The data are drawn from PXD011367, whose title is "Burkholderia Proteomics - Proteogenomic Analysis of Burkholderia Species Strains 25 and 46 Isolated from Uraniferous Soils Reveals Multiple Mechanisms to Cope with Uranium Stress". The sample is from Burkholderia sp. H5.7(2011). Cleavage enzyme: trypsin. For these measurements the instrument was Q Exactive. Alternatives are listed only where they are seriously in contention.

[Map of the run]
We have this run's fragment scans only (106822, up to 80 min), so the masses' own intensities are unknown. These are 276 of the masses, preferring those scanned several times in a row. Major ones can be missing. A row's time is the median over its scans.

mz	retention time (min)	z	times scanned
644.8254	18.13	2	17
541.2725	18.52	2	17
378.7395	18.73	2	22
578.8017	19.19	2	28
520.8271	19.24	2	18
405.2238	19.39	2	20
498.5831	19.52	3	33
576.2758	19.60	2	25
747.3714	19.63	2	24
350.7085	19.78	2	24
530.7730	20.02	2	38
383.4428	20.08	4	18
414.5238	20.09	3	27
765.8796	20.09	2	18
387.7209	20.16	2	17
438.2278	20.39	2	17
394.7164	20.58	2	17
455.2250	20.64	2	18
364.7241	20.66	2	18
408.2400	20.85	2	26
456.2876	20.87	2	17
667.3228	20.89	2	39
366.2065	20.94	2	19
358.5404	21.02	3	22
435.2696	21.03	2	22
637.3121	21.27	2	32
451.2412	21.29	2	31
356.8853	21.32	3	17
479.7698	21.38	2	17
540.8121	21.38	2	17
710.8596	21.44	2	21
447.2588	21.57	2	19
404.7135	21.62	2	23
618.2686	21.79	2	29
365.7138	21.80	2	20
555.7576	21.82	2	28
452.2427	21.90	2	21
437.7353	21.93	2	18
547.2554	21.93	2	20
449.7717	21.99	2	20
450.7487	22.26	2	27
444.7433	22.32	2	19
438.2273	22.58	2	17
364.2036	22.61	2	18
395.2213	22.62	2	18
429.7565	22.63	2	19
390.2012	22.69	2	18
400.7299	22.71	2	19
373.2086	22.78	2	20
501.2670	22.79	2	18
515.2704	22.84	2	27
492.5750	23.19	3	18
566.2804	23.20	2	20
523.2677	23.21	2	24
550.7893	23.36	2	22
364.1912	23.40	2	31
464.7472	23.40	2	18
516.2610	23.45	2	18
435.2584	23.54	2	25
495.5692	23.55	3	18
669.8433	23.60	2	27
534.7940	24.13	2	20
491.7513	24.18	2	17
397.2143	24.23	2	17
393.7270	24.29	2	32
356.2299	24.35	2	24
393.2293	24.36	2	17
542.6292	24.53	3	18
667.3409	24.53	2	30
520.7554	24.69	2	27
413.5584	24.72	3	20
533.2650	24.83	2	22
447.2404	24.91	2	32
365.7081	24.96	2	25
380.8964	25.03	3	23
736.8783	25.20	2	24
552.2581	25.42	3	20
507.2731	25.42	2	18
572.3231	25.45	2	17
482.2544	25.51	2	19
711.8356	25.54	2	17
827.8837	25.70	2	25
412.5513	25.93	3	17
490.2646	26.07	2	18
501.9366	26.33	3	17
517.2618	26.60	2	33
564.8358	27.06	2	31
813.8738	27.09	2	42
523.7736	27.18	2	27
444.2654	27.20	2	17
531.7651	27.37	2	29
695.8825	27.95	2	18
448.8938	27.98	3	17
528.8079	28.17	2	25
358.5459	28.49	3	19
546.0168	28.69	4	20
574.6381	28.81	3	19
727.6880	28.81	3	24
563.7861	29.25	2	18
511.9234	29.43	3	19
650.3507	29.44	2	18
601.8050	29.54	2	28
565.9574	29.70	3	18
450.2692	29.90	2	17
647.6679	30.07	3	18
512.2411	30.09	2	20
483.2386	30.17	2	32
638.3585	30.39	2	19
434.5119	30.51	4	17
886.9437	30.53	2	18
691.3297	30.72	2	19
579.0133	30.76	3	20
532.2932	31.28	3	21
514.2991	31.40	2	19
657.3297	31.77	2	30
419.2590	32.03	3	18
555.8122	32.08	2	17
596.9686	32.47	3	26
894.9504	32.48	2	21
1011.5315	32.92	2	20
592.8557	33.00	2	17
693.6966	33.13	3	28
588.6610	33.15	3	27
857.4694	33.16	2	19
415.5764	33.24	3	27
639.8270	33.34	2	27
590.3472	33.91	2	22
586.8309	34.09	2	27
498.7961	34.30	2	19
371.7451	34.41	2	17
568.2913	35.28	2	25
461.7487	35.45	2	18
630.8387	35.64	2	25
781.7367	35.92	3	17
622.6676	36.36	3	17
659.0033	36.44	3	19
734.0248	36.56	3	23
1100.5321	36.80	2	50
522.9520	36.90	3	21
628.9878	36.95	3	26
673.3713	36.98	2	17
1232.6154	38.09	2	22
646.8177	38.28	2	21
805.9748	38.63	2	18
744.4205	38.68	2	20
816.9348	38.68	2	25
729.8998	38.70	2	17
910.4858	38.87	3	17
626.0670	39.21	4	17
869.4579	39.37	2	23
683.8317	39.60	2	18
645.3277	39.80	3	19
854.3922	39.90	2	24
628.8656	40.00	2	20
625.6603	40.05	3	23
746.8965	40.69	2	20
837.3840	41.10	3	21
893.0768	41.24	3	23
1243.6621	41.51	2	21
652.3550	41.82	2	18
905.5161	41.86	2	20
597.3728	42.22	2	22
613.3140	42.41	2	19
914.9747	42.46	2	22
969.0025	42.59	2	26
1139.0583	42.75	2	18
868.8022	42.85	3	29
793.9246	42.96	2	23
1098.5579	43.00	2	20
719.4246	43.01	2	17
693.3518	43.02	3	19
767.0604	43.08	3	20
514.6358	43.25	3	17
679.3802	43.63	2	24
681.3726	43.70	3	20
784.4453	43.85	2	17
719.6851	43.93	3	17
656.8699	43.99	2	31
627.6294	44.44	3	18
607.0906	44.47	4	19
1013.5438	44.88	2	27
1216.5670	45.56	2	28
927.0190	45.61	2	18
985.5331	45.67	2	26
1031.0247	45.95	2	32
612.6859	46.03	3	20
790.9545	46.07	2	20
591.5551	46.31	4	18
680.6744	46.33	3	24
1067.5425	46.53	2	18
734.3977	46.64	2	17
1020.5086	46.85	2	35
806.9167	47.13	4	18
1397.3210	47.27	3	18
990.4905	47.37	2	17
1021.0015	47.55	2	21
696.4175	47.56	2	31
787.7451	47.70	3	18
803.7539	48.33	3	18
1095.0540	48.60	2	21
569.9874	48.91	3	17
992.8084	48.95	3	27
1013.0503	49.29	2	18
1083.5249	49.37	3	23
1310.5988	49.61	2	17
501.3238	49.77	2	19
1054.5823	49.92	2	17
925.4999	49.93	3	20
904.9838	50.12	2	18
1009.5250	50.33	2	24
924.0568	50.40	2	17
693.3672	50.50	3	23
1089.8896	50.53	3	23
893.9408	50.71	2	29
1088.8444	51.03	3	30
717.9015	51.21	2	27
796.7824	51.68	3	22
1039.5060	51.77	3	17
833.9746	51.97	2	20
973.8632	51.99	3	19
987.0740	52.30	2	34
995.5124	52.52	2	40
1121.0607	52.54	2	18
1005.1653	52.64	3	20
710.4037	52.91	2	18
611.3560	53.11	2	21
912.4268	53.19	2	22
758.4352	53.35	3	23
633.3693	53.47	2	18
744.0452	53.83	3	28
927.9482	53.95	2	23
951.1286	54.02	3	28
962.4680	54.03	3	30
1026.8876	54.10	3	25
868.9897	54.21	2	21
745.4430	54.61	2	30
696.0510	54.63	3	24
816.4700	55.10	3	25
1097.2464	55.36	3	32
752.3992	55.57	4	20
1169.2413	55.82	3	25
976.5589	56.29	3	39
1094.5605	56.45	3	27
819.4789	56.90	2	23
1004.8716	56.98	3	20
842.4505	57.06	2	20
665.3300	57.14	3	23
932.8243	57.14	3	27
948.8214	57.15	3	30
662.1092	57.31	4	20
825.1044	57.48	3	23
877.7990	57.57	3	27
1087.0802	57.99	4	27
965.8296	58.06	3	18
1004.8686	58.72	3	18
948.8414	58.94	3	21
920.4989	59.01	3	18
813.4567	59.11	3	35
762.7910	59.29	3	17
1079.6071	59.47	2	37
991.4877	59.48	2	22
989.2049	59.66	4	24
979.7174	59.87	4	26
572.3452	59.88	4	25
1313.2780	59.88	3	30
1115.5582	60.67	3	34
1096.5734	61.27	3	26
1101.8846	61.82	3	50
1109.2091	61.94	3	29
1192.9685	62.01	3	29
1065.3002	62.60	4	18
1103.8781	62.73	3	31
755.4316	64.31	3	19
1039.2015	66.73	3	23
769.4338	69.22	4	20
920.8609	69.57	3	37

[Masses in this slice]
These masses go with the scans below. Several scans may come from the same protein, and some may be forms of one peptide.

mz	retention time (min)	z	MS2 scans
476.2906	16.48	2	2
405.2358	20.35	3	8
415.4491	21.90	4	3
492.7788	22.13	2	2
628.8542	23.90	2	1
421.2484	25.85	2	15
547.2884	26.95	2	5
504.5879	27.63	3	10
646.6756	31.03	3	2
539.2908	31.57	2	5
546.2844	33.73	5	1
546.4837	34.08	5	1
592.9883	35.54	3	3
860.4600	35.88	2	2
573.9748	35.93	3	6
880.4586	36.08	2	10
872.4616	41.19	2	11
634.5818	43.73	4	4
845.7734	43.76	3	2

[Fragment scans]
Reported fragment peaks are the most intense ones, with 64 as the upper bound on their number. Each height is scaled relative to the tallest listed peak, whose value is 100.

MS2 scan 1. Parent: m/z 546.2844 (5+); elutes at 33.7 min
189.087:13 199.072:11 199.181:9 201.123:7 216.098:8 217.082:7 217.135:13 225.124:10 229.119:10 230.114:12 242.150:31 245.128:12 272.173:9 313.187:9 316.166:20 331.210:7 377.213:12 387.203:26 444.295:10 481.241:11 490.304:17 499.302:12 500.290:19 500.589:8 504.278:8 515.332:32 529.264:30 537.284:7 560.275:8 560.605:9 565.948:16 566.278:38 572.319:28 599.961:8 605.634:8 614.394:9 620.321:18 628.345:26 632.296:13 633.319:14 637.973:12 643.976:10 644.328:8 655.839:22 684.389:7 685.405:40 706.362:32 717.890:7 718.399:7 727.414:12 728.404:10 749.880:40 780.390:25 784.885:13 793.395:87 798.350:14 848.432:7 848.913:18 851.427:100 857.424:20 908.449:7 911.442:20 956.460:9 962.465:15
Peak annotations: y15(2+) at 793.395, b7 at 685.405, y14(2+) at 749.880, y13(2+) at 706.362, y15(3+) at 529.264, b6 at 572.319, int. PFAA at 387.203, y12(2+) at 655.839, y16(2+) at 857.424, int. PFA at 316.166, int. PFAAL at 500.290, y11(2+) at 620.321, y16-17(2+) at 848.913, y4 at 490.304, y15-17(2+) at 784.885, y3 at 377.213, int. TAG at 230.114, y18(3+) at 643.976, y18-18(2+) at 956.460, y17(3+) at 605.634
Sequence: GKPFAALLDTQSSTAGRNNNGHITTR, confident, 99%
Protein: Large ribosomal subunit protein uL2 (rplB, A0A124R6Y8, Burkholderia ubonensis)

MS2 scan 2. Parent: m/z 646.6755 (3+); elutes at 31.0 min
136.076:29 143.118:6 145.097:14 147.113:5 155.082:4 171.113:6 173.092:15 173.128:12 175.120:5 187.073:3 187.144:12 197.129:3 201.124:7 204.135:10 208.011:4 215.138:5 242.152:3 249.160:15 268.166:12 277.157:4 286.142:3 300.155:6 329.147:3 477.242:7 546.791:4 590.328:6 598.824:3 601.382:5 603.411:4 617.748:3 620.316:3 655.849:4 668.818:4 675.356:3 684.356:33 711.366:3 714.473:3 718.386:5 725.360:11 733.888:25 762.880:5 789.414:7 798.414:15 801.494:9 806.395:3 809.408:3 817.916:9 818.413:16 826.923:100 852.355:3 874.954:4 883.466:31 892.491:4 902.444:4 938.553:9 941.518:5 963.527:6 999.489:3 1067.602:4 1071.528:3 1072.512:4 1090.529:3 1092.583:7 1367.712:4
Peak annotations: y15(2+) at 826.923, y12(2+) at 684.356, y16(2+) at 883.466, y13(2+) at 733.888, y15-17(2+) at 818.413, b2 at 173.092, y14(2+) at 798.414, a2 at 145.097, int. TI-28 at 187.144, int. SL-28 at 173.128, b3-18 at 268.166, y2 at 204.135, y15-18(2+) at 817.916, y8 at 938.553, y7 at 801.494, int. SL at 201.124, y14-18(2+) at 789.414, int. IGE at 300.155, int. IG at 171.113, int. IG-28 at 143.118, int. TI at 215.138, y1 at 147.113, y5 at 601.382, y9 at 1067.602, y12 at 1367.712, y16-17(2+) at 874.954, y11(2+) at 655.849, b2-18 at 155.082, int. GE at 187.073, y6 at 714.473, int. QI at 242.152, y12-18(2+) at 675.356, y10(2+) at 598.824, int. TI-18 at 197.129, int. GEV at 286.142
Sequence: ATIGEVGNEEHSLRQIGK, confident, 99%
Protein: Large ribosomal subunit protein uL2 (rplB, A0A124R6Y8, Burkholderia ubonensis)

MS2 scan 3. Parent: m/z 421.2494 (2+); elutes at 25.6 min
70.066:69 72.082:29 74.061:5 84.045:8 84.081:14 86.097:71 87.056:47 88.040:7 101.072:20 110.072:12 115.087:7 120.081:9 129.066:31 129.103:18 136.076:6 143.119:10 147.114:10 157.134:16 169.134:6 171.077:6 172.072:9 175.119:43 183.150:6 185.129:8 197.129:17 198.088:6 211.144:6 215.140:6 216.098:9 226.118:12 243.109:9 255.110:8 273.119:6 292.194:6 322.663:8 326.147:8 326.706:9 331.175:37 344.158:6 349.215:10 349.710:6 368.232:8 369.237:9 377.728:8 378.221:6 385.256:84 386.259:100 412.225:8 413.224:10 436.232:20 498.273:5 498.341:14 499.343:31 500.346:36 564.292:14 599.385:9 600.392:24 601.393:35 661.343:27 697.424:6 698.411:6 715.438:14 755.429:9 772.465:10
Peak annotations: y3 at 385.256, imm L/I at 86.097, imm P at 70.066, imm N at 87.056, y1 at 175.119, b2 at 129.066, a2 at 101.072, y4 at 498.341, y5 at 599.385, b3 at 243.109, b4-18 at 326.147, y3-17 at 368.232, int. GNT-18 at 255.110, b4 at 344.158, int. GNT at 273.119, imm T at 74.061
Sequence: AGNTLPIR, confident, 98%
Protein: Large ribosomal subunit protein uL2 (rplB, A0A124R6Y8, Burkholderia ubonensis)

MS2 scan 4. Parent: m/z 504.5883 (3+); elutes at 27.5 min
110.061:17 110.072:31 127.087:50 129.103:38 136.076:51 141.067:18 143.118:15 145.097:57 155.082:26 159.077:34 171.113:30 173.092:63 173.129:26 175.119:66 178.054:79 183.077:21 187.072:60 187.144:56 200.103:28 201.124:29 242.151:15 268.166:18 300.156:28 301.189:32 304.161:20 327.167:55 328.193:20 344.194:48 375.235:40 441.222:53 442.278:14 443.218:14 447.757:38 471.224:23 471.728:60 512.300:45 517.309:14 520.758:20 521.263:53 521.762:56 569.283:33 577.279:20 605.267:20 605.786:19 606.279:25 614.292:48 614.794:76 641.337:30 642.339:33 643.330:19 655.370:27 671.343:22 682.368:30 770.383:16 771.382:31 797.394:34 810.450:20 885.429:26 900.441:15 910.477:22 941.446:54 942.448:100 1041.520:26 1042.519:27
Compared with scan 2, the neutral mass is about 426.26 Da lighter. Recurring here: scan 2's b2. Moved by the same mass: that scan's y5 to 175.119 (y1 here), y7 to 375.235 (y3 here), y8 to 512.300 (y4 here), y9 to 641.337 (y5 here), y12 to 941.446 (y8 here).
Peak annotations: y1 at 175.119, b2 at 173.092, a2 at 145.097, y8 at 941.446, y4 at 512.300, y3 at 375.235, imm H at 110.072, y5 at 641.337, int. IGE at 300.156, b2-18 at 155.082, y8(2+) at 471.224, y9(2+) at 520.758, b3-18 at 268.166, y6 at 770.383
Sequence: ATIGEVGNEEHSLR, confident, 99%
Protein: Large ribosomal subunit protein uL2 (rplB, A0A124R6Y8, Burkholderia ubonensis)

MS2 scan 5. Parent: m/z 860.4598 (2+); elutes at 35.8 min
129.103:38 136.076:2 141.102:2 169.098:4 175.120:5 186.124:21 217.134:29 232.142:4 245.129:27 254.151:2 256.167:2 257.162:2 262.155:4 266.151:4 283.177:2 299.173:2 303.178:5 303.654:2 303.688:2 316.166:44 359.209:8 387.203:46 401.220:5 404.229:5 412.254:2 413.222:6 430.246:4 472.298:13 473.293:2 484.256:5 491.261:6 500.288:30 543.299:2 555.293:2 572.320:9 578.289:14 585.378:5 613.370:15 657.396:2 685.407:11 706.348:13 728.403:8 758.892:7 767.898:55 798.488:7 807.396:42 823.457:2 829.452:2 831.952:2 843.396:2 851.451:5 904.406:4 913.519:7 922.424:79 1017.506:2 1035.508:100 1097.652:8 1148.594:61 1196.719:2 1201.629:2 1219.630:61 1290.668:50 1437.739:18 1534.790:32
Peak annotations: y10 at 1035.508, y9 at 922.424, y12 at 1219.630, y11 at 1148.594, y15(2+) at 767.898, y13 at 1290.668, y4-17 at 387.203, int. PFA at 316.166, y8 at 807.396, y15 at 1534.790, int. PFAAL at 500.288, int. PF-28 at 217.134, int. PF at 245.129, b2 at 186.124, y14 at 1437.739, int. PFAALL at 613.370, y6 at 578.289, y7 at 706.348, b7 at 685.407, b6 at 572.320, b8 at 798.488, b9 at 913.519, y15-18(2+) at 758.892, y5 at 491.261, b4-17 at 413.222, y4 at 404.229, b5-17 at 484.256, y1 at 175.120, prec-18(2+) at 851.451, y3 at 303.178, b4 at 430.246, b3-17 at 266.151, b2-17 at 169.098, y2 at 232.142, y9-18 at 904.406, b3 at 283.177, b6-17 at 555.293, y16(2+) at 831.952, y10-18 at 1017.506, int. AAL at 256.167, y12-18 at 1201.629
Sequence: GKPFAALLDTQSSTAGR, confident, 99%
Protein: Large ribosomal subunit protein uL2 (rplB, A0A124R6Y8, Burkholderia ubonensis)

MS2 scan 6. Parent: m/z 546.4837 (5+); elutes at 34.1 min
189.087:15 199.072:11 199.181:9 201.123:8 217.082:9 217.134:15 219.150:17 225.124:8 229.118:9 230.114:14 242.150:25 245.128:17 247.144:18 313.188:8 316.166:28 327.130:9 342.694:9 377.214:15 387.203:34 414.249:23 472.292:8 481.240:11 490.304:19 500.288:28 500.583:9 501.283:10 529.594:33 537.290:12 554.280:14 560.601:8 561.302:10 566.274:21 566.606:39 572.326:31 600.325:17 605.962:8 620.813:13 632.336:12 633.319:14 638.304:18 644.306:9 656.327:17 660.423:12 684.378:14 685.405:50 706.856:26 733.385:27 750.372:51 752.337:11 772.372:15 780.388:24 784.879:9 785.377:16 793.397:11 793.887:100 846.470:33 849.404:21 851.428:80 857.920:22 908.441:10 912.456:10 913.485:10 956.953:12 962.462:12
Against scan 1, the neutral mass is about 1.00 Da heavier. Recurring here: that scan's b6, b7, y3 and y4. Shifted by that mass, divided by the ion's charge: scan 1's y11(2+) to 620.813, y12(2+) to 656.327, y13(2+) to 706.856, y14(2+) to 750.372, y15(2+) to 793.887.
Peak annotations: y15(2+) at 793.887, y14(2+) at 750.372, b7 at 685.405, int. PFAA at 387.203, y15(3+) at 529.594, b6 at 572.326, int. PFA at 316.166, int. PFAAL at 500.288, y13(2+) at 706.856, y16(2+) at 857.920, y16-17(2+) at 849.404, y4 at 490.304, y12(2+) at 656.327, int. PF at 245.128, y15-17(2+) at 785.377, y3 at 377.214, int. PF-28 at 217.134, int. ST at 189.087, int. TQ at 230.114, y6 at 684.378, y11(2+) at 620.813, y18-18(2+) at 956.953, int. DT-18 at 199.072, y17(2+) at 908.441, b5 at 501.283, y14(3+) at 500.583, int. DT at 217.082, int. LD at 229.118, y15-18(2+) at 784.879, y18(3+) at 644.306, y6(2+) at 342.694, int. LD-28 at 201.123, y4-18 at 472.292, y17(3+) at 605.962
Sequence: GKPFAALLDTQSSTAGRNNN[Deamidated]GHITTR, likely, 65% or GKPFAALLDTQSSTAGRN[Deamidated]NNGHITTR, unlikely, 25% or GKPFAALLDTQSSTAGRNN[Deamidated]NGHITTR, unlikely, 5%
Positional isomers that this scan does not fully resolve.
Protein: Large ribosomal subunit protein uL2 (rplB, A0A124R6Y8, Burkholderia ubonensis)

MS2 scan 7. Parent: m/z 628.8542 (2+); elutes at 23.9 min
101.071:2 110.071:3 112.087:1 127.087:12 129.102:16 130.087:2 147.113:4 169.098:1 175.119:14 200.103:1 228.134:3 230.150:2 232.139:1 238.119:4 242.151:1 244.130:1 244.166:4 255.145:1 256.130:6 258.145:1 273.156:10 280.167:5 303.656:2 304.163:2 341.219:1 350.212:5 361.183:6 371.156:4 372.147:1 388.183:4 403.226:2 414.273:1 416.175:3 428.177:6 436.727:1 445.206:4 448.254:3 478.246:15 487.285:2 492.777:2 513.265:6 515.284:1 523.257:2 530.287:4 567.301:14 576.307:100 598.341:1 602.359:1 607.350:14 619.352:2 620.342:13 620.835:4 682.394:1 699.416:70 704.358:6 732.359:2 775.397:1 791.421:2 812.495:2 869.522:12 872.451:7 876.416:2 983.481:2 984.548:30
Peak annotations: y6 at 699.416, y9 at 984.548, y1 at 175.119, prec-17(2+) at 620.342, y8 at 869.522, b2 at 273.156, b4-17 at 428.177, b2-17 at 256.130, y6(2+) at 350.212, b4 at 445.206, b3-17 at 371.156, b3 at 388.183, y9(2+) at 492.777, y3 at 403.226, y2 at 304.163, y7 at 812.495, y5 at 602.359, y6-17 at 682.394, int. PA at 169.098, imm R-17 at 112.087, b2-18 at 255.145
Sequence: TK[Carbamyl]DGIPAKVER, possible, 50% or [Carbamyl]-TKDGIPAKVER, possible, 40%
Positional isomers that this scan does not fully resolve.
Protein: Large ribosomal subunit protein uL2 (rplB, A0A124R6Y8, Burkholderia ubonensis)

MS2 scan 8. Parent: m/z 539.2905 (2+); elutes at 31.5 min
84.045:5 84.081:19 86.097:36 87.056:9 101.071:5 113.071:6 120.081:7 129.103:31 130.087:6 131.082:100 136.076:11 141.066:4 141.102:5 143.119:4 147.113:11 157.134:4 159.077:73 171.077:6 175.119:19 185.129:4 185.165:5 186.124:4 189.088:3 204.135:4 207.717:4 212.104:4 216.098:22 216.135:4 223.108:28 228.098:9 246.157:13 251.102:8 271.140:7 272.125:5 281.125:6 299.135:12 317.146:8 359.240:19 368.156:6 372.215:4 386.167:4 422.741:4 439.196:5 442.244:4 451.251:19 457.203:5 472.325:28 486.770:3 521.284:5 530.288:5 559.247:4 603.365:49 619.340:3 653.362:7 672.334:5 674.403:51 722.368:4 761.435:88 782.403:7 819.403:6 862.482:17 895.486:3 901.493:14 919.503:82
Peak annotations: a2 at 131.082, y7 at 761.435, y9 at 919.503, b2 at 159.077, y6 at 674.403, y5 at 603.365, imm L/I at 86.097, y4 at 472.325, b3 at 216.098, y9-18(2+) at 451.251, y1 at 175.119, y3 at 359.240, y8 at 862.482, y9-18 at 901.493, y2 at 246.157, b4-18 at 299.135, b4 at 317.146, int. TS-18 at 171.077, prec-18(2+) at 530.288, b6-18 at 457.203, b5-18 at 386.167, int. LA at 185.129, y8-18(2+) at 422.741, int. LA-28 at 157.134, y7-18(2+) at 372.215, b2-18 at 141.066, y10-18(2+) at 486.770, int. TS at 189.088
Sequence: SAGTSAMLLAR, confident, 99%
Protein: Large ribosomal subunit protein uL2 (rplB, A0A124R6Y8, Burkholderia ubonensis)

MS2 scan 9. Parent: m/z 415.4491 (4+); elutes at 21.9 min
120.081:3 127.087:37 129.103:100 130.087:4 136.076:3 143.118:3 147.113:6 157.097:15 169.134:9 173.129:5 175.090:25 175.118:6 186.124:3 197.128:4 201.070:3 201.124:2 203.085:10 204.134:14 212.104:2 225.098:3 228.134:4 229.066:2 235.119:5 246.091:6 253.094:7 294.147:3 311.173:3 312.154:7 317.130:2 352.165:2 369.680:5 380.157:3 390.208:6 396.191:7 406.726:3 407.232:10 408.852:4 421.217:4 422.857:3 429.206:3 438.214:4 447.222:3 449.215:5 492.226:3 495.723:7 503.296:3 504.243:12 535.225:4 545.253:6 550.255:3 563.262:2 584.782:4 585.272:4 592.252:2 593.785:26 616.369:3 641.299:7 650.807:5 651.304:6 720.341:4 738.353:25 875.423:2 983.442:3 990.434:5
Peak annotations: a2 at 129.103, y12(2+) at 593.785, int. AM-28 at 175.090, y8 at 738.353, b2 at 157.097, y2 at 204.134, y6 at 504.243, int. AM at 203.085, int. PV-28 at 169.134, y7 at 641.299, int. DH at 253.094, y7-18(2+) at 312.154, y10(2+) at 495.723, y12(3+) at 396.191, y13(2+) M+1 at 651.304, int. MN at 246.091, y1 at 147.113, y11(2+) at 545.253, int. PVDH at 449.215, y13(2+) at 650.807, y8(2+) at 369.680, y10 at 990.434, int. HP at 235.119, int. PV at 197.128, y8-18 at 720.341, int. PHGGGE at 535.225, y12-17(2+) at 585.272, y9(2+) at 438.214, y12-18(2+) at 584.782, y1-17 at 130.087, b3 at 228.134, int. DH-28 at 225.098, y5 at 447.222, int. NPV at 311.173, y5-18 at 429.206, y2-18 at 186.124, int. VDH at 352.165, y9 at 875.423, int. NP at 212.104, int. AMN at 317.130
Sequence: GVAMNPVDHPHGGGEGK, confident, 99%
Protein: Large ribosomal subunit protein uL2 (rplB, A0A124R6Y8, Burkholderia ubonensis)

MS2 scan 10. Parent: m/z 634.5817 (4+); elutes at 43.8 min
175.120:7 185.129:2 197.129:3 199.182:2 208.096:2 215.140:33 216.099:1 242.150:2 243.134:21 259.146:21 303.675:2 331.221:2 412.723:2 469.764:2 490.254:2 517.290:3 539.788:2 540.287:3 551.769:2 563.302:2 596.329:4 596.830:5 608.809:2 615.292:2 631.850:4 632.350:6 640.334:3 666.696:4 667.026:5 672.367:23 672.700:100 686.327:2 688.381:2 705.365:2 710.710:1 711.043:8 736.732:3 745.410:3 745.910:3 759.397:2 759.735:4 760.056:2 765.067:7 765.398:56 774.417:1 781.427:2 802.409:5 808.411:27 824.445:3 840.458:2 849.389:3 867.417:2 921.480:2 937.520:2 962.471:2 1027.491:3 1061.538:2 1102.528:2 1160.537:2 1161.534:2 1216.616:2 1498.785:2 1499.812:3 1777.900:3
Peak annotations: a2 at 215.140, y18(3+) at 672.367, y4(2+) at 259.146, b2 at 243.134, y1 at 175.120, y20(3+) at 765.067, y11(2+) M+1 at 632.350, y10(2+) M+1 at 596.830, y11(2+) at 631.850, y10(2+) at 596.329, y15(2+) at 824.445, y4 at 517.290, y7-17 at 849.389, y13(2+) M+1 at 745.910, y13(2+) at 745.410, y8(2+) at 490.254, y9(2+) at 539.788, y8-17 at 962.471, y2 at 331.221, b10 M+1 at 1161.534, y6-17 at 686.327, y5-17 at 615.292, b10 at 1160.537, y9-17 at 1061.538, y19(3+) at 710.710
Sequence: LEYDPNRSANIALVLYADGERR, confident, 99%
Protein: Large ribosomal subunit protein uL2 (rplB, A0A124R6Y8, Burkholderia ubonensis)

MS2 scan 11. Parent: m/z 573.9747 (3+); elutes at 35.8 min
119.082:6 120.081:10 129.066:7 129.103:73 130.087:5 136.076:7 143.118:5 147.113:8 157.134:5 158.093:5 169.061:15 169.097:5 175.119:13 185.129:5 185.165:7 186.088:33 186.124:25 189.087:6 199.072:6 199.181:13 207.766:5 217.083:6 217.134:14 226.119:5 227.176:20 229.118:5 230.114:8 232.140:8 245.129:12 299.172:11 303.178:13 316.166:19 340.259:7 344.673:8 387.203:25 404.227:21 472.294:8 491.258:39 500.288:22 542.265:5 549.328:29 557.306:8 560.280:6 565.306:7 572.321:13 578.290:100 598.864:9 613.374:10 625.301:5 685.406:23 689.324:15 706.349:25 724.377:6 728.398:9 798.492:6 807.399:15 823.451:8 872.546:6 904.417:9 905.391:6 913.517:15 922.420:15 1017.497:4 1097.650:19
The same neutral mass as scan 5, in a different charge state and at about the same time. The peaks in common include that scan's y2, y3, y4, y5, y6, y7, y8 and y9.
Peak annotations: y6 at 578.290, y5 at 491.258, y4-17 at 387.203, b2 at 186.124, y7 at 706.349, b7 at 685.406, int. PFAAL at 500.288, y4 at 404.227, int. LL at 227.176, int. PFA at 316.166, y8 at 807.399, y9 at 922.420, y7-17 at 689.324, b9 at 913.517, int. PF-28 at 217.134, b6 at 572.321, int. LL-28 at 199.181, y3 at 303.178, y1 at 175.119, int. PF at 245.129, imm F at 120.081, int. PFAALL at 613.374, y9-18 at 904.417, y7-18(2+) at 344.673, y2 at 232.140, int. TQ at 230.114, int. AG at 129.066, int. DT-18 at 199.072, b8 at 798.492, int. DT at 217.083, int. ST at 189.087, y6-18 at 560.280, y9-17 at 905.391, int. AL-28 at 157.134, int. AL at 185.129, int. LD at 229.118, b2-17 at 169.097, y1-17 at 158.093, y10-18 at 1017.497
Sequence: GKPFAALLDTQSSTAGR, confident, 99%
Protein: Large ribosomal subunit protein uL2 (rplB, A0A124R6Y8, Burkholderia ubonensis)

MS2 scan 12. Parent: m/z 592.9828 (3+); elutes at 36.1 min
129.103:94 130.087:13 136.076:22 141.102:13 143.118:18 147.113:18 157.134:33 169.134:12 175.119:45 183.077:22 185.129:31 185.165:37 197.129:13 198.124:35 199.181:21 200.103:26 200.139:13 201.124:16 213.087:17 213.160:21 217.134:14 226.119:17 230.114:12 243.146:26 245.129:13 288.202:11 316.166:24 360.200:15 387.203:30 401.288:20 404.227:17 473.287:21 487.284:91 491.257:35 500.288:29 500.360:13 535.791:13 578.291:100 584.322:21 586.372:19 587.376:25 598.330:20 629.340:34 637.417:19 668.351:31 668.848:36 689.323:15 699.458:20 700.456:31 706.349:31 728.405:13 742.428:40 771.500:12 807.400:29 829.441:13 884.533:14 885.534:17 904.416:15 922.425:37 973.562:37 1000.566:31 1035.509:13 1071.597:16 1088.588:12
Relative to scan 5, the neutral mass is about 57.02 Da heavier. Shared peaks include that scan's y1, y4, y5, y6, y7, y8, y9 and y10. Moved by the same mass: scan 5's b2 to 243.146, b6 to 629.340, b7 to 742.428.
Peak annotations: y6 at 578.291, y1 at 175.119, b7 at 742.428, y9 at 922.425, y5 at 491.257, b6 at 629.340, y7 at 706.349, y4-17 at 387.203, y8 at 807.400, int. PFAAL at 500.288, b2 at 243.146, int. PFA at 316.166, b2-17 at 226.119, y4 at 404.227, b10 at 1071.597, y9-18 at 904.416, y7-17 at 689.323, y10 at 1035.509, int. TAG at 230.114
Sequence: [Carbamidomethyl]-GKPFAALLDTQSSTAGR, possible, 50% or GK[Carbamidomethyl]PFAALLDTQSSTAGR, unlikely, 20%
Positional isomers that this scan does not fully resolve.
Protein: Large ribosomal subunit protein uL2 (rplB, A0A124R6Y8, Burkholderia ubonensis), if the peptide is right

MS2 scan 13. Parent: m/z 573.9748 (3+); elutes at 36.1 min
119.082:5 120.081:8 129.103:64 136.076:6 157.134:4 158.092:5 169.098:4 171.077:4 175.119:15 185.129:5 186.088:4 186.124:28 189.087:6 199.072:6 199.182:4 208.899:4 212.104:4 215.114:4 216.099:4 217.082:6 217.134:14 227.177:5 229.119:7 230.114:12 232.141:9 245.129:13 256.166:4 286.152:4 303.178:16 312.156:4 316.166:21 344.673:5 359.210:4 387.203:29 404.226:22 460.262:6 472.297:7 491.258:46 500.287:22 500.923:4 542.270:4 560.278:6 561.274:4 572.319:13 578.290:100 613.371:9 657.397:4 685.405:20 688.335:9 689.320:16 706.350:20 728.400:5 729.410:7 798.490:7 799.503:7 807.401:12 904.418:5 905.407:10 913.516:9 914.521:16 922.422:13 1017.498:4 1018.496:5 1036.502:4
The same precursor as scan 11 and at about the same time. Shared peaks include scan 11's y2, y3, y4, y5, y6, y7, y8 and y9.
Peak annotations: y6 at 578.290, y5 at 491.258, y4-17 at 387.203, b2 at 186.124, y4 at 404.226, int. PFAAL at 500.287, int. PFA at 316.166, y7 at 706.350, b7 at 685.405, y3 at 303.178, y7-17 at 689.320, y1 at 175.119, int. PF-28 at 217.134, b6 at 572.319, int. PF at 245.129, y9 at 922.422, y8 at 807.401, int. TQ at 230.114, y2 at 232.141, b9 at 913.516, y7-18 at 688.335, int. PFAALL at 613.371, imm F at 120.081, b8 at 798.490, int. LD at 229.119, int. DT at 217.082, y6-18 at 560.278, int. DT-18 at 199.072, int. ST at 189.087, y7-18(2+) at 344.673, int. AL at 185.129, y9-18 at 904.418, y1-17 at 158.092, int. LL at 227.177, y10-18 M+1 at 1018.496, int. AL-28 at 157.134, y2-17 at 215.114, y10-18 at 1017.498, b2-17 at 169.098, int. ST-18 at 171.077, int. AAL at 256.166, int. QS at 216.099, int. LL-28 at 199.182, int. TQ-18 at 212.104, y3-17 at 286.152
Sequence: GKPFAALLDTQSSTAGR, confident, 98%
Protein: Large ribosomal subunit protein uL2 (rplB, A0A124R6Y8, Burkholderia ubonensis)

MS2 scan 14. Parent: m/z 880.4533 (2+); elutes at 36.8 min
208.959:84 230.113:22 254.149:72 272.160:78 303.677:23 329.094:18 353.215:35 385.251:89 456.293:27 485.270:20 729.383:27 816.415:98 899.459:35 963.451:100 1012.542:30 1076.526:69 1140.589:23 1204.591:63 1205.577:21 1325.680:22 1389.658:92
Peak annotations: y9 at 963.451, y8 at 816.415, y13 at 1389.658, y3 at 385.251, b3 at 272.160, b3-18 at 254.149, y10 at 1076.526, y11 at 1204.591, b4-18 at 353.215, y4 at 456.293, y7 at 729.383, y11-64 at 1140.589, y13-64 at 1325.680
Sequence: GLTVGQQLM[Oxidation]SGSEAPIR, confident, 99%
Protein: Large ribosomal subunit protein uL2 (rplB, A0A124R6Y8, Burkholderia ubonensis)

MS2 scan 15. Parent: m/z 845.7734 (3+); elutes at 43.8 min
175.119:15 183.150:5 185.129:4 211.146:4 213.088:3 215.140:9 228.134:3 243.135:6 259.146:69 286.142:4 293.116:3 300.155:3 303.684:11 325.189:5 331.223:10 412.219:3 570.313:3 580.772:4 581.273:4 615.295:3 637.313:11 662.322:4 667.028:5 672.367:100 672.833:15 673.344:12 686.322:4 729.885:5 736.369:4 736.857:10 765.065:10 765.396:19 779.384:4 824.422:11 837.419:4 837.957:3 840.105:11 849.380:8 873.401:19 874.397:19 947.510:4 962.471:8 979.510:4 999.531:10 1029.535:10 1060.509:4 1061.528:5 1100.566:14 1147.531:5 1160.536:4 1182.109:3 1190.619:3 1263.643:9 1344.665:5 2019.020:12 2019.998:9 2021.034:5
The same neutral mass as scan 10, in a different charge state and at about the same time. Recurring here: scan 10's b2, b10, y1, y2, y4(2+) and y20(3+).
Peak annotations: y4(2+) at 259.146, y20(3+) M+1 at 765.396, y1 at 175.119, b12(2+) at 672.833, b18 at 2019.020, b11(2+) at 637.313, prec-17(3+) at 840.105, y2 at 331.223, y18-17(2+) at 999.531, y20(3+) at 765.065, a2 at 215.140, y7-17 at 849.380, y8-17 at 962.471, b2 at 243.135, y9-17 at 1061.528, b12 at 1344.665, b10(2+) M+1 at 581.273, y8 at 979.510, b10(2+) at 580.772, y6-17 at 686.322, b10 at 1160.536
Sequence: LEYDPNRSANIALVLYADGERR, probable, 90%
Protein: Large ribosomal subunit protein uL2 (rplB, A0A124R6Y8, Burkholderia ubonensis)

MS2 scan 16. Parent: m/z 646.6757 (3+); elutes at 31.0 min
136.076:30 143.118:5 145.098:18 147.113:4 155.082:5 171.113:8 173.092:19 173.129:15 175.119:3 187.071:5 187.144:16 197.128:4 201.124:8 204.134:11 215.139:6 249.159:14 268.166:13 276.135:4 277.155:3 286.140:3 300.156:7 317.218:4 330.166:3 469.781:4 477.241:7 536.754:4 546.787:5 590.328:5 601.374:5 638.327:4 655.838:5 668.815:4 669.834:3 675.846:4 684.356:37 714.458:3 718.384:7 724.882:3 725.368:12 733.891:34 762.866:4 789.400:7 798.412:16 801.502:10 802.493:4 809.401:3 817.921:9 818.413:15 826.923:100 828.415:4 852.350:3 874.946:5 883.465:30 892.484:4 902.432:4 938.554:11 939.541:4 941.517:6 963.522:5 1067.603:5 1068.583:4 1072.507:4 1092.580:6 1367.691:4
Same precursor as scan 2 and at about the same time. The peaks in common include scan 2's y7, y8, y9, y12(2+), y13(2+), y14(2+), y15(2+) and y16(2+).
Peak annotations: y15(2+) at 826.923, y12(2+) at 684.356, y13(2+) at 733.891, y16(2+) at 883.465, b2 at 173.092, a2 at 145.098, y14(2+) at 798.412, int. TI-28 at 187.144, y15-17(2+) at 818.413, int. SL-28 at 173.129, b3-18 at 268.166, y2 at 204.134, y8 at 938.554, y7 at 801.502, y15-18(2+) at 817.921, int. IG at 171.113, int. SL at 201.124, int. IGE at 300.156, y14-18(2+) at 789.400, int. TI at 215.139, int. IG-28 at 143.118, y9 at 1067.603, y16-17(2+) at 874.946, b2-18 at 155.082, int. GE at 187.071, y5 at 601.374, y1 at 147.113, y8(2+) at 469.781, int. TI-18 at 197.128, y3 at 317.218, y12-17(2+) at 675.846, int. GEV at 286.140, y6 at 714.458, y13-18(2+) at 724.882
Sequence: ATIGEVGNEEHSLRQIGK, confident, 99%
Protein: Large ribosomal subunit protein uL2 (rplB, A0A124R6Y8, Burkholderia ubonensis)

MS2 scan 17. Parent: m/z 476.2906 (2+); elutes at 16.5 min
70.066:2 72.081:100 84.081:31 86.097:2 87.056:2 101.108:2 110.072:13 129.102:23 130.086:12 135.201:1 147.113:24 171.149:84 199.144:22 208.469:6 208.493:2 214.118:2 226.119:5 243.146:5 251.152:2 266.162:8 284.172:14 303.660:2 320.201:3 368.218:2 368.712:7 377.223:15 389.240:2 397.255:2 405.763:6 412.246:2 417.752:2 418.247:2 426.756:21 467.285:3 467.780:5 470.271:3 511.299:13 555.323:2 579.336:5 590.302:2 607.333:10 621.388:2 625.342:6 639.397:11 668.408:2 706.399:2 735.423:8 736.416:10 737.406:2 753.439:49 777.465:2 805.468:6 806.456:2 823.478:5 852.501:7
Peak annotations: imm V at 72.081, a2 at 171.149, y6 at 753.439, imm K-17 at 84.081, y1 at 147.113, y1-18 at 129.102, b2 at 199.144, y7(2+) at 426.756, y6(2+) at 377.223, y2 at 284.172, imm H at 110.072, y4 at 511.299, y1-17 at 130.086, y5 at 639.397, y6-17 at 736.416, y2-18 at 266.162, y6-17(2+) at 368.712, y7 at 852.501, b7 at 805.468, int. NK at 243.146, prec-17(2+) at 467.780, prec-18(2+) at 467.285, y5(2+) at 320.201, int. NKNL at 470.271, y3 at 397.255, imm K at 101.108, int. VN at 214.118, imm N at 87.056, y7-17(2+) at 418.247, b6 at 668.408, imm L/I at 86.097, int. LH at 251.152, b5 at 555.323
Sequence: VVNKNLHK, confident, 99%
Protein: Large ribosomal subunit protein uL2 (rplB, A0A124R6Y8, Burkholderia ubonensis)

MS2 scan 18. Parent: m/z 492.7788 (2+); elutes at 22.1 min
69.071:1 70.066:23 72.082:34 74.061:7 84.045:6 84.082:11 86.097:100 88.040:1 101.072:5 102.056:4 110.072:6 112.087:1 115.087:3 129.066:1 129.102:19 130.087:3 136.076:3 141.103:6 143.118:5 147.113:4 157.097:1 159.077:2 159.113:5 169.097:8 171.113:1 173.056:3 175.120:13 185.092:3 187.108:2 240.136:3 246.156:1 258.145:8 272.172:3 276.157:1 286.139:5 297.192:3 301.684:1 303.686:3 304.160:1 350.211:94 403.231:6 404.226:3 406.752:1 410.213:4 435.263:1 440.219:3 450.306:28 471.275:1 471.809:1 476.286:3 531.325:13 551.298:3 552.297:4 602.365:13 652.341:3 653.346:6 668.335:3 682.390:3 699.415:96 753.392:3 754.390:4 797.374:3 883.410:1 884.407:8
Peak annotations: imm L/I at 86.097, y6 at 699.415, y6(2+) at 350.211, imm V at 72.082, imm P at 70.066, y1 at 175.120, y5 at 602.365, y4 at 531.325, imm K-17 at 84.082, int. PA at 169.097, a3 at 258.145, int. PA-28 at 141.103, imm E-18 at 84.045, y3 at 403.231, b3 at 286.139, int. GI-28 at 143.118, imm E at 102.056, b2 at 173.056, y6-17 at 682.390, int. PAK at 297.192, y8(2+) at 435.263, y5(2+) at 301.684, imm R-17 at 112.087, y2 at 304.160, int. GI at 171.113, y7(2+) at 406.752, a1 at 88.040
Sequence: DGIPAKVER, confident, 99%
Protein: Large ribosomal subunit protein uL2 (rplB, A0A124R6Y8, Burkholderia ubonensis)

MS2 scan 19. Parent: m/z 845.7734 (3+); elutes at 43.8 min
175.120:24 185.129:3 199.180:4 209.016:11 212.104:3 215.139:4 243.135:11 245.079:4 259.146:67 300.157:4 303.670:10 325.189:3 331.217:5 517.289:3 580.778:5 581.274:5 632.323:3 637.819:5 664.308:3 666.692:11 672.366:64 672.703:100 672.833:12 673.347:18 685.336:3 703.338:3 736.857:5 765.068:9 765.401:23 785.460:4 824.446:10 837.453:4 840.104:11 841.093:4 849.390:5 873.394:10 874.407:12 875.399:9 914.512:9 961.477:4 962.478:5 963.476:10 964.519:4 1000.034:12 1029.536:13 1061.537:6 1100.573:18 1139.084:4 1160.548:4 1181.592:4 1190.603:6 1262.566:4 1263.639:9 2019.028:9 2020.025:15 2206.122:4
Same precursor as scan 15 and at about the same time. The peaks in common include scan 15's b10, b10(2+), b12(2+), b18, y1, y2, y4(2+) and y20(3+).
Peak annotations: y4(2+) at 259.146, y1 at 175.120, y20(3+) M+1 at 765.401, b18 M+1 at 2020.025, b19-18(2+) at 1029.536, b12(2+) at 672.833, prec-17(3+) at 840.104, b2 at 243.135, y15(2+) at 824.446, y20(3+) at 765.068, b18 at 2019.028, y9-17 at 1061.537, y2 at 331.217, y8-17 at 962.478, y7-17 at 849.390, b10(2+) at 580.778, a2 at 215.139, y8-18 at 961.477, b10 at 1160.548, y6-18 at 685.336, y6 at 703.338, y5 at 632.323, y4 at 517.289, b12-17(2+) at 664.308
Sequence: LEYDPNRSANIALVLYADGERR, probable, 90%
Protein: Large ribosomal subunit protein uL2 (rplB, A0A124R6Y8, Burkholderia ubonensis)

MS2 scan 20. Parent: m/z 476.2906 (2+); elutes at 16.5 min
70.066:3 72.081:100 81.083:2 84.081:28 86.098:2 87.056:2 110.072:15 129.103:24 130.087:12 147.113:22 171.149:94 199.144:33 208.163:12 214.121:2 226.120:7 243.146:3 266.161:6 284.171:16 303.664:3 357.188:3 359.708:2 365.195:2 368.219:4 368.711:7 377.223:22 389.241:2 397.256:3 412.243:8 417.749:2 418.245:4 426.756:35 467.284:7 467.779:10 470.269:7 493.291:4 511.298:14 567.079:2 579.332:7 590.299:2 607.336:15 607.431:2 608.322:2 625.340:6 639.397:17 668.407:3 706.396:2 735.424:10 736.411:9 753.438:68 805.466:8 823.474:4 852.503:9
The same precursor as scan 17 and at about the same time. Recurring here: that scan's y2, y3, y4, y5, y6, y6(2+), y7 and y7(2+).
Peak annotations: imm V at 72.081, a2 at 171.149, y6 at 753.438, y7(2+) at 426.756, b2 at 199.144, imm K-17 at 84.081, y1-18 at 129.103, y1 at 147.113, y6(2+) at 377.223, y5 at 639.397, y2 at 284.171, imm H at 110.072, y4 at 511.298, y1-17 at 130.087, prec-17(2+) at 467.779, y7 at 852.503, y6-17 at 736.411, b7 at 805.466, prec-18(2+) at 467.284, y6-17(2+) at 368.711, int. NKNL at 470.269, y2-18 at 266.161, y4-18 at 493.291, y7-17(2+) at 418.245, b6 at 668.407, y3 at 397.256, int. NK at 243.146, int. NKN at 357.188, int. VN at 214.121, int. NLH at 365.195, imm N at 87.056, imm L/I at 86.098
Sequence: VVNKNLHK, confident, 99%
Protein: Large ribosomal subunit protein uL2 (rplB, A0A124R6Y8, Burkholderia ubonensis)

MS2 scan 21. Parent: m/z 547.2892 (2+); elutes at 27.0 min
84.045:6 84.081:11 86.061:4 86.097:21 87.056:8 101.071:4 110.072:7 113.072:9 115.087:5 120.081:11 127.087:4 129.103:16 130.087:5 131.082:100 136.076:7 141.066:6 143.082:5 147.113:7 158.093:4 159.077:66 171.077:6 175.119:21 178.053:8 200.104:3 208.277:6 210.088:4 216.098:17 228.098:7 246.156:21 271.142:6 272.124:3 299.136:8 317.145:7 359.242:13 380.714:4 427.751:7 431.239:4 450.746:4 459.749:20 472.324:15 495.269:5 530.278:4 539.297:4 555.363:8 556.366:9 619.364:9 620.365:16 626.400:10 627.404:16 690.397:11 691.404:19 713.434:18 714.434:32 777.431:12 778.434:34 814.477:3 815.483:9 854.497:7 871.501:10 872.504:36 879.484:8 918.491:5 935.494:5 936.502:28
Compared with scan 8, this peptide measures about 16.00 Da heavier. Recurring here: scan 8's b2, b3, b4, y1, y2, y3 and y4. Moved by the same mass: scan 8's y5 to 619.364, y6 to 690.397, y7 to 777.431, y9 to 935.494.
Peak annotations: a2 at 131.082, b2 at 159.077, imm L/I at 86.097, y1 at 175.119, y2 at 246.156, y7-64 at 713.434, b3 at 216.098, y4 at 472.324, y3 at 359.242, y7 at 777.431, y6 at 690.397, y9-64 at 871.501, y6-64 at 626.400, y5 at 619.364, y5-64 at 555.363, b4-18 at 299.136, b4 at 317.145, b2-18 at 141.066, y9 at 935.494, y1-17 at 158.093, y8-64 at 814.477
Sequence: SAGTSAM[Oxidation]LLAR, confident, 99%
Protein: Large ribosomal subunit protein uL2 (rplB, A0A124R6Y8, Burkholderia ubonensis)

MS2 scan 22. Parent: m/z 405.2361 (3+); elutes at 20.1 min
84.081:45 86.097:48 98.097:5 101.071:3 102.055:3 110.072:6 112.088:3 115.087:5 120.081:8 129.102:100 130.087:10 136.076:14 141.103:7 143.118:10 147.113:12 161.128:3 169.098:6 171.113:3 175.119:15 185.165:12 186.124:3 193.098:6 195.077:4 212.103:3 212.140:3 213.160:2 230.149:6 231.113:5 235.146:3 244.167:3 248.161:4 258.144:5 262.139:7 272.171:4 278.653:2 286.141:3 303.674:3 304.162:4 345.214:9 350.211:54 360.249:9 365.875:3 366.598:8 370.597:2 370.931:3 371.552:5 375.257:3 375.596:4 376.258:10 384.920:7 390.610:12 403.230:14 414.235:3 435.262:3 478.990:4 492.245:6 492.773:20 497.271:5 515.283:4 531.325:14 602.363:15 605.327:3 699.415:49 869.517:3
Relative to scan 18, the neutral mass is about 229.14 Da heavier. Shared peaks include that scan's y1, y2, y3, y4, y5, y6, y6(2+) and y8(2+). Moved by the same mass: that scan's b3 to 515.283 (b5 here).
Peak annotations: y6(2+) at 350.211, y6 at 699.415, imm L/I at 86.097, imm K-17 at 84.081, y9(2+) at 492.773, y5 at 602.363, y1 at 175.119, y4 at 531.325, y3 at 403.230, b2 at 230.149, b5(2+) at 258.144, b5-18 at 497.271, y10(3+) at 371.552, b5 at 515.283, y2 at 304.162, y8(2+) at 435.262, b2-18 at 212.140, int. DGI at 286.141, int. KDGI at 414.235, imm E at 102.055, y8 at 869.517, imm R-17 at 112.088
Sequence: TKDGIPAKVER, confident, 99%
Protein: Large ribosomal subunit protein uL2 (rplB, A0A124R6Y8, Burkholderia ubonensis)

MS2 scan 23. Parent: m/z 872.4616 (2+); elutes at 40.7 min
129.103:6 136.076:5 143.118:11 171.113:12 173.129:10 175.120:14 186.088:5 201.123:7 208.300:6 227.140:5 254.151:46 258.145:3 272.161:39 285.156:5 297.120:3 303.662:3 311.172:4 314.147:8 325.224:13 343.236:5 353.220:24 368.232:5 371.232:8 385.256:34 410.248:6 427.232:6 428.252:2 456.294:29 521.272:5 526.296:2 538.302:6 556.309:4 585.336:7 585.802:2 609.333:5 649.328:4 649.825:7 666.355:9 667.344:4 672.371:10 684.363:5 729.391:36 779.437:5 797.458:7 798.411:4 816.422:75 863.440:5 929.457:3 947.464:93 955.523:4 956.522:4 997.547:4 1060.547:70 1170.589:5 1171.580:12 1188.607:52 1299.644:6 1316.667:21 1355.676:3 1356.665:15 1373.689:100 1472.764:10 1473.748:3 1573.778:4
Compared with scan 14, this peptide measures about 15.98 Da lighter. The peaks in common include scan 14's b3, y3, y4, y7 and y8. Shifted by that mass: that scan's y9 to 947.464, y10 to 1060.547, y11 to 1188.607, y13 to 1373.689.
Peak annotations: y13 at 1373.689, y9 at 947.464, y8 at 816.422, y10 at 1060.547, y11 at 1188.607, b3-18 at 254.151, b3 at 272.161, y7 at 729.391, y3 at 385.256, y4 at 456.294, b4-18 at 353.220, y12 at 1316.667, y13-17 at 1356.665, y1 at 175.120, y11-17 at 1171.580, b2 at 171.113, a2 at 143.118, int. TV-28 at 173.129, y14 at 1472.764, y6 at 672.371, b7-18 at 666.355, int. GQQ at 314.147, b4 at 371.232, y5 at 585.336, int. TV at 201.123, b8 at 797.458, y12-18(2+) at 649.825, b6-18 at 538.302, y12-17 at 1299.644, int. GQQL at 427.232, int. VGQ at 285.156, int. GQ at 186.088, a4 at 343.236, y11-18 at 1170.589, b7 at 684.363, b8-18 at 779.437, y3-17 at 368.232, b6 at 556.309, y8-18 at 798.411, b7-17 at 667.344, y9-18 at 929.457, int. TVG at 258.145, y13-18 at 1355.676, b5 at 428.252, y11-18(2+) at 585.802
Sequence: GLTVGQQLMSGSEAPIR, confident, 99%
Protein: Large ribosomal subunit protein uL2 (rplB, A0A124R6Y8, Burkholderia ubonensis)

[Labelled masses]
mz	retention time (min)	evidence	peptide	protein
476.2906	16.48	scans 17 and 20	VVNKNLHK	rplB
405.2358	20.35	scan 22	TKDGIPAKVER	rplB
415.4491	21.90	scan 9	GVAMNPVDHPHGGGEGK	rplB
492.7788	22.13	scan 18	DGIPAKVER	rplB
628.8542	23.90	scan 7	TK[Carbamyl]DGIPAKVER (site uncertain)	rplB
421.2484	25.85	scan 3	AGNTLPIR	rplB
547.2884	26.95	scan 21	SAGTSAM[Oxidation]LLAR	rplB
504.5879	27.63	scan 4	ATIGEVGNEEHSLR	rplB
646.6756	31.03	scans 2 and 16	ATIGEVGNEEHSLRQIGK	rplB
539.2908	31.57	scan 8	SAGTSAMLLAR	rplB
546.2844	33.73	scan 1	GKPFAALLDTQSSTAGRNNNGHITTR	rplB
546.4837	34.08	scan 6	GKPFAALLDTQSSTAGRNNN[Deamidated]GHITTR (site uncertain)	rplB
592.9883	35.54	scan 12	[Carbamidomethyl]-GKPFAALLDTQSSTAGR (uncertain)	rplB, if the peptide is right
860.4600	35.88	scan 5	GKPFAALLDTQSSTAGR	rplB
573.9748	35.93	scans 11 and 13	GKPFAALLDTQSSTAGR	rplB
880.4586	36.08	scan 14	GLTVGQQLM[Oxidation]SGSEAPIR	rplB
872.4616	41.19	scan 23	GLTVGQQLMSGSEAPIR	rplB
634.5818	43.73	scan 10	LEYDPNRSANIALVLYADGERR	rplB
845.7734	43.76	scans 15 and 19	LEYDPNRSANIALVLYADGERR	rplB

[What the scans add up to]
- Scans 1, 2, 3, 4, 5, 6, 7, 8, 9, 10, 11, 13, 14, 15, 16, 17, 18, 19, 20, 21, 22 and 23: 12 peptides of Large ribosomal subunit protein uL2 (rplB, A0A124R6Y8, Burkholderia ubonensis). These scans cover residues 19-52, 70-102, 109-133, 157-167, 190-207 and 222-238 of its 275 residues. Scan 12 may belong here too.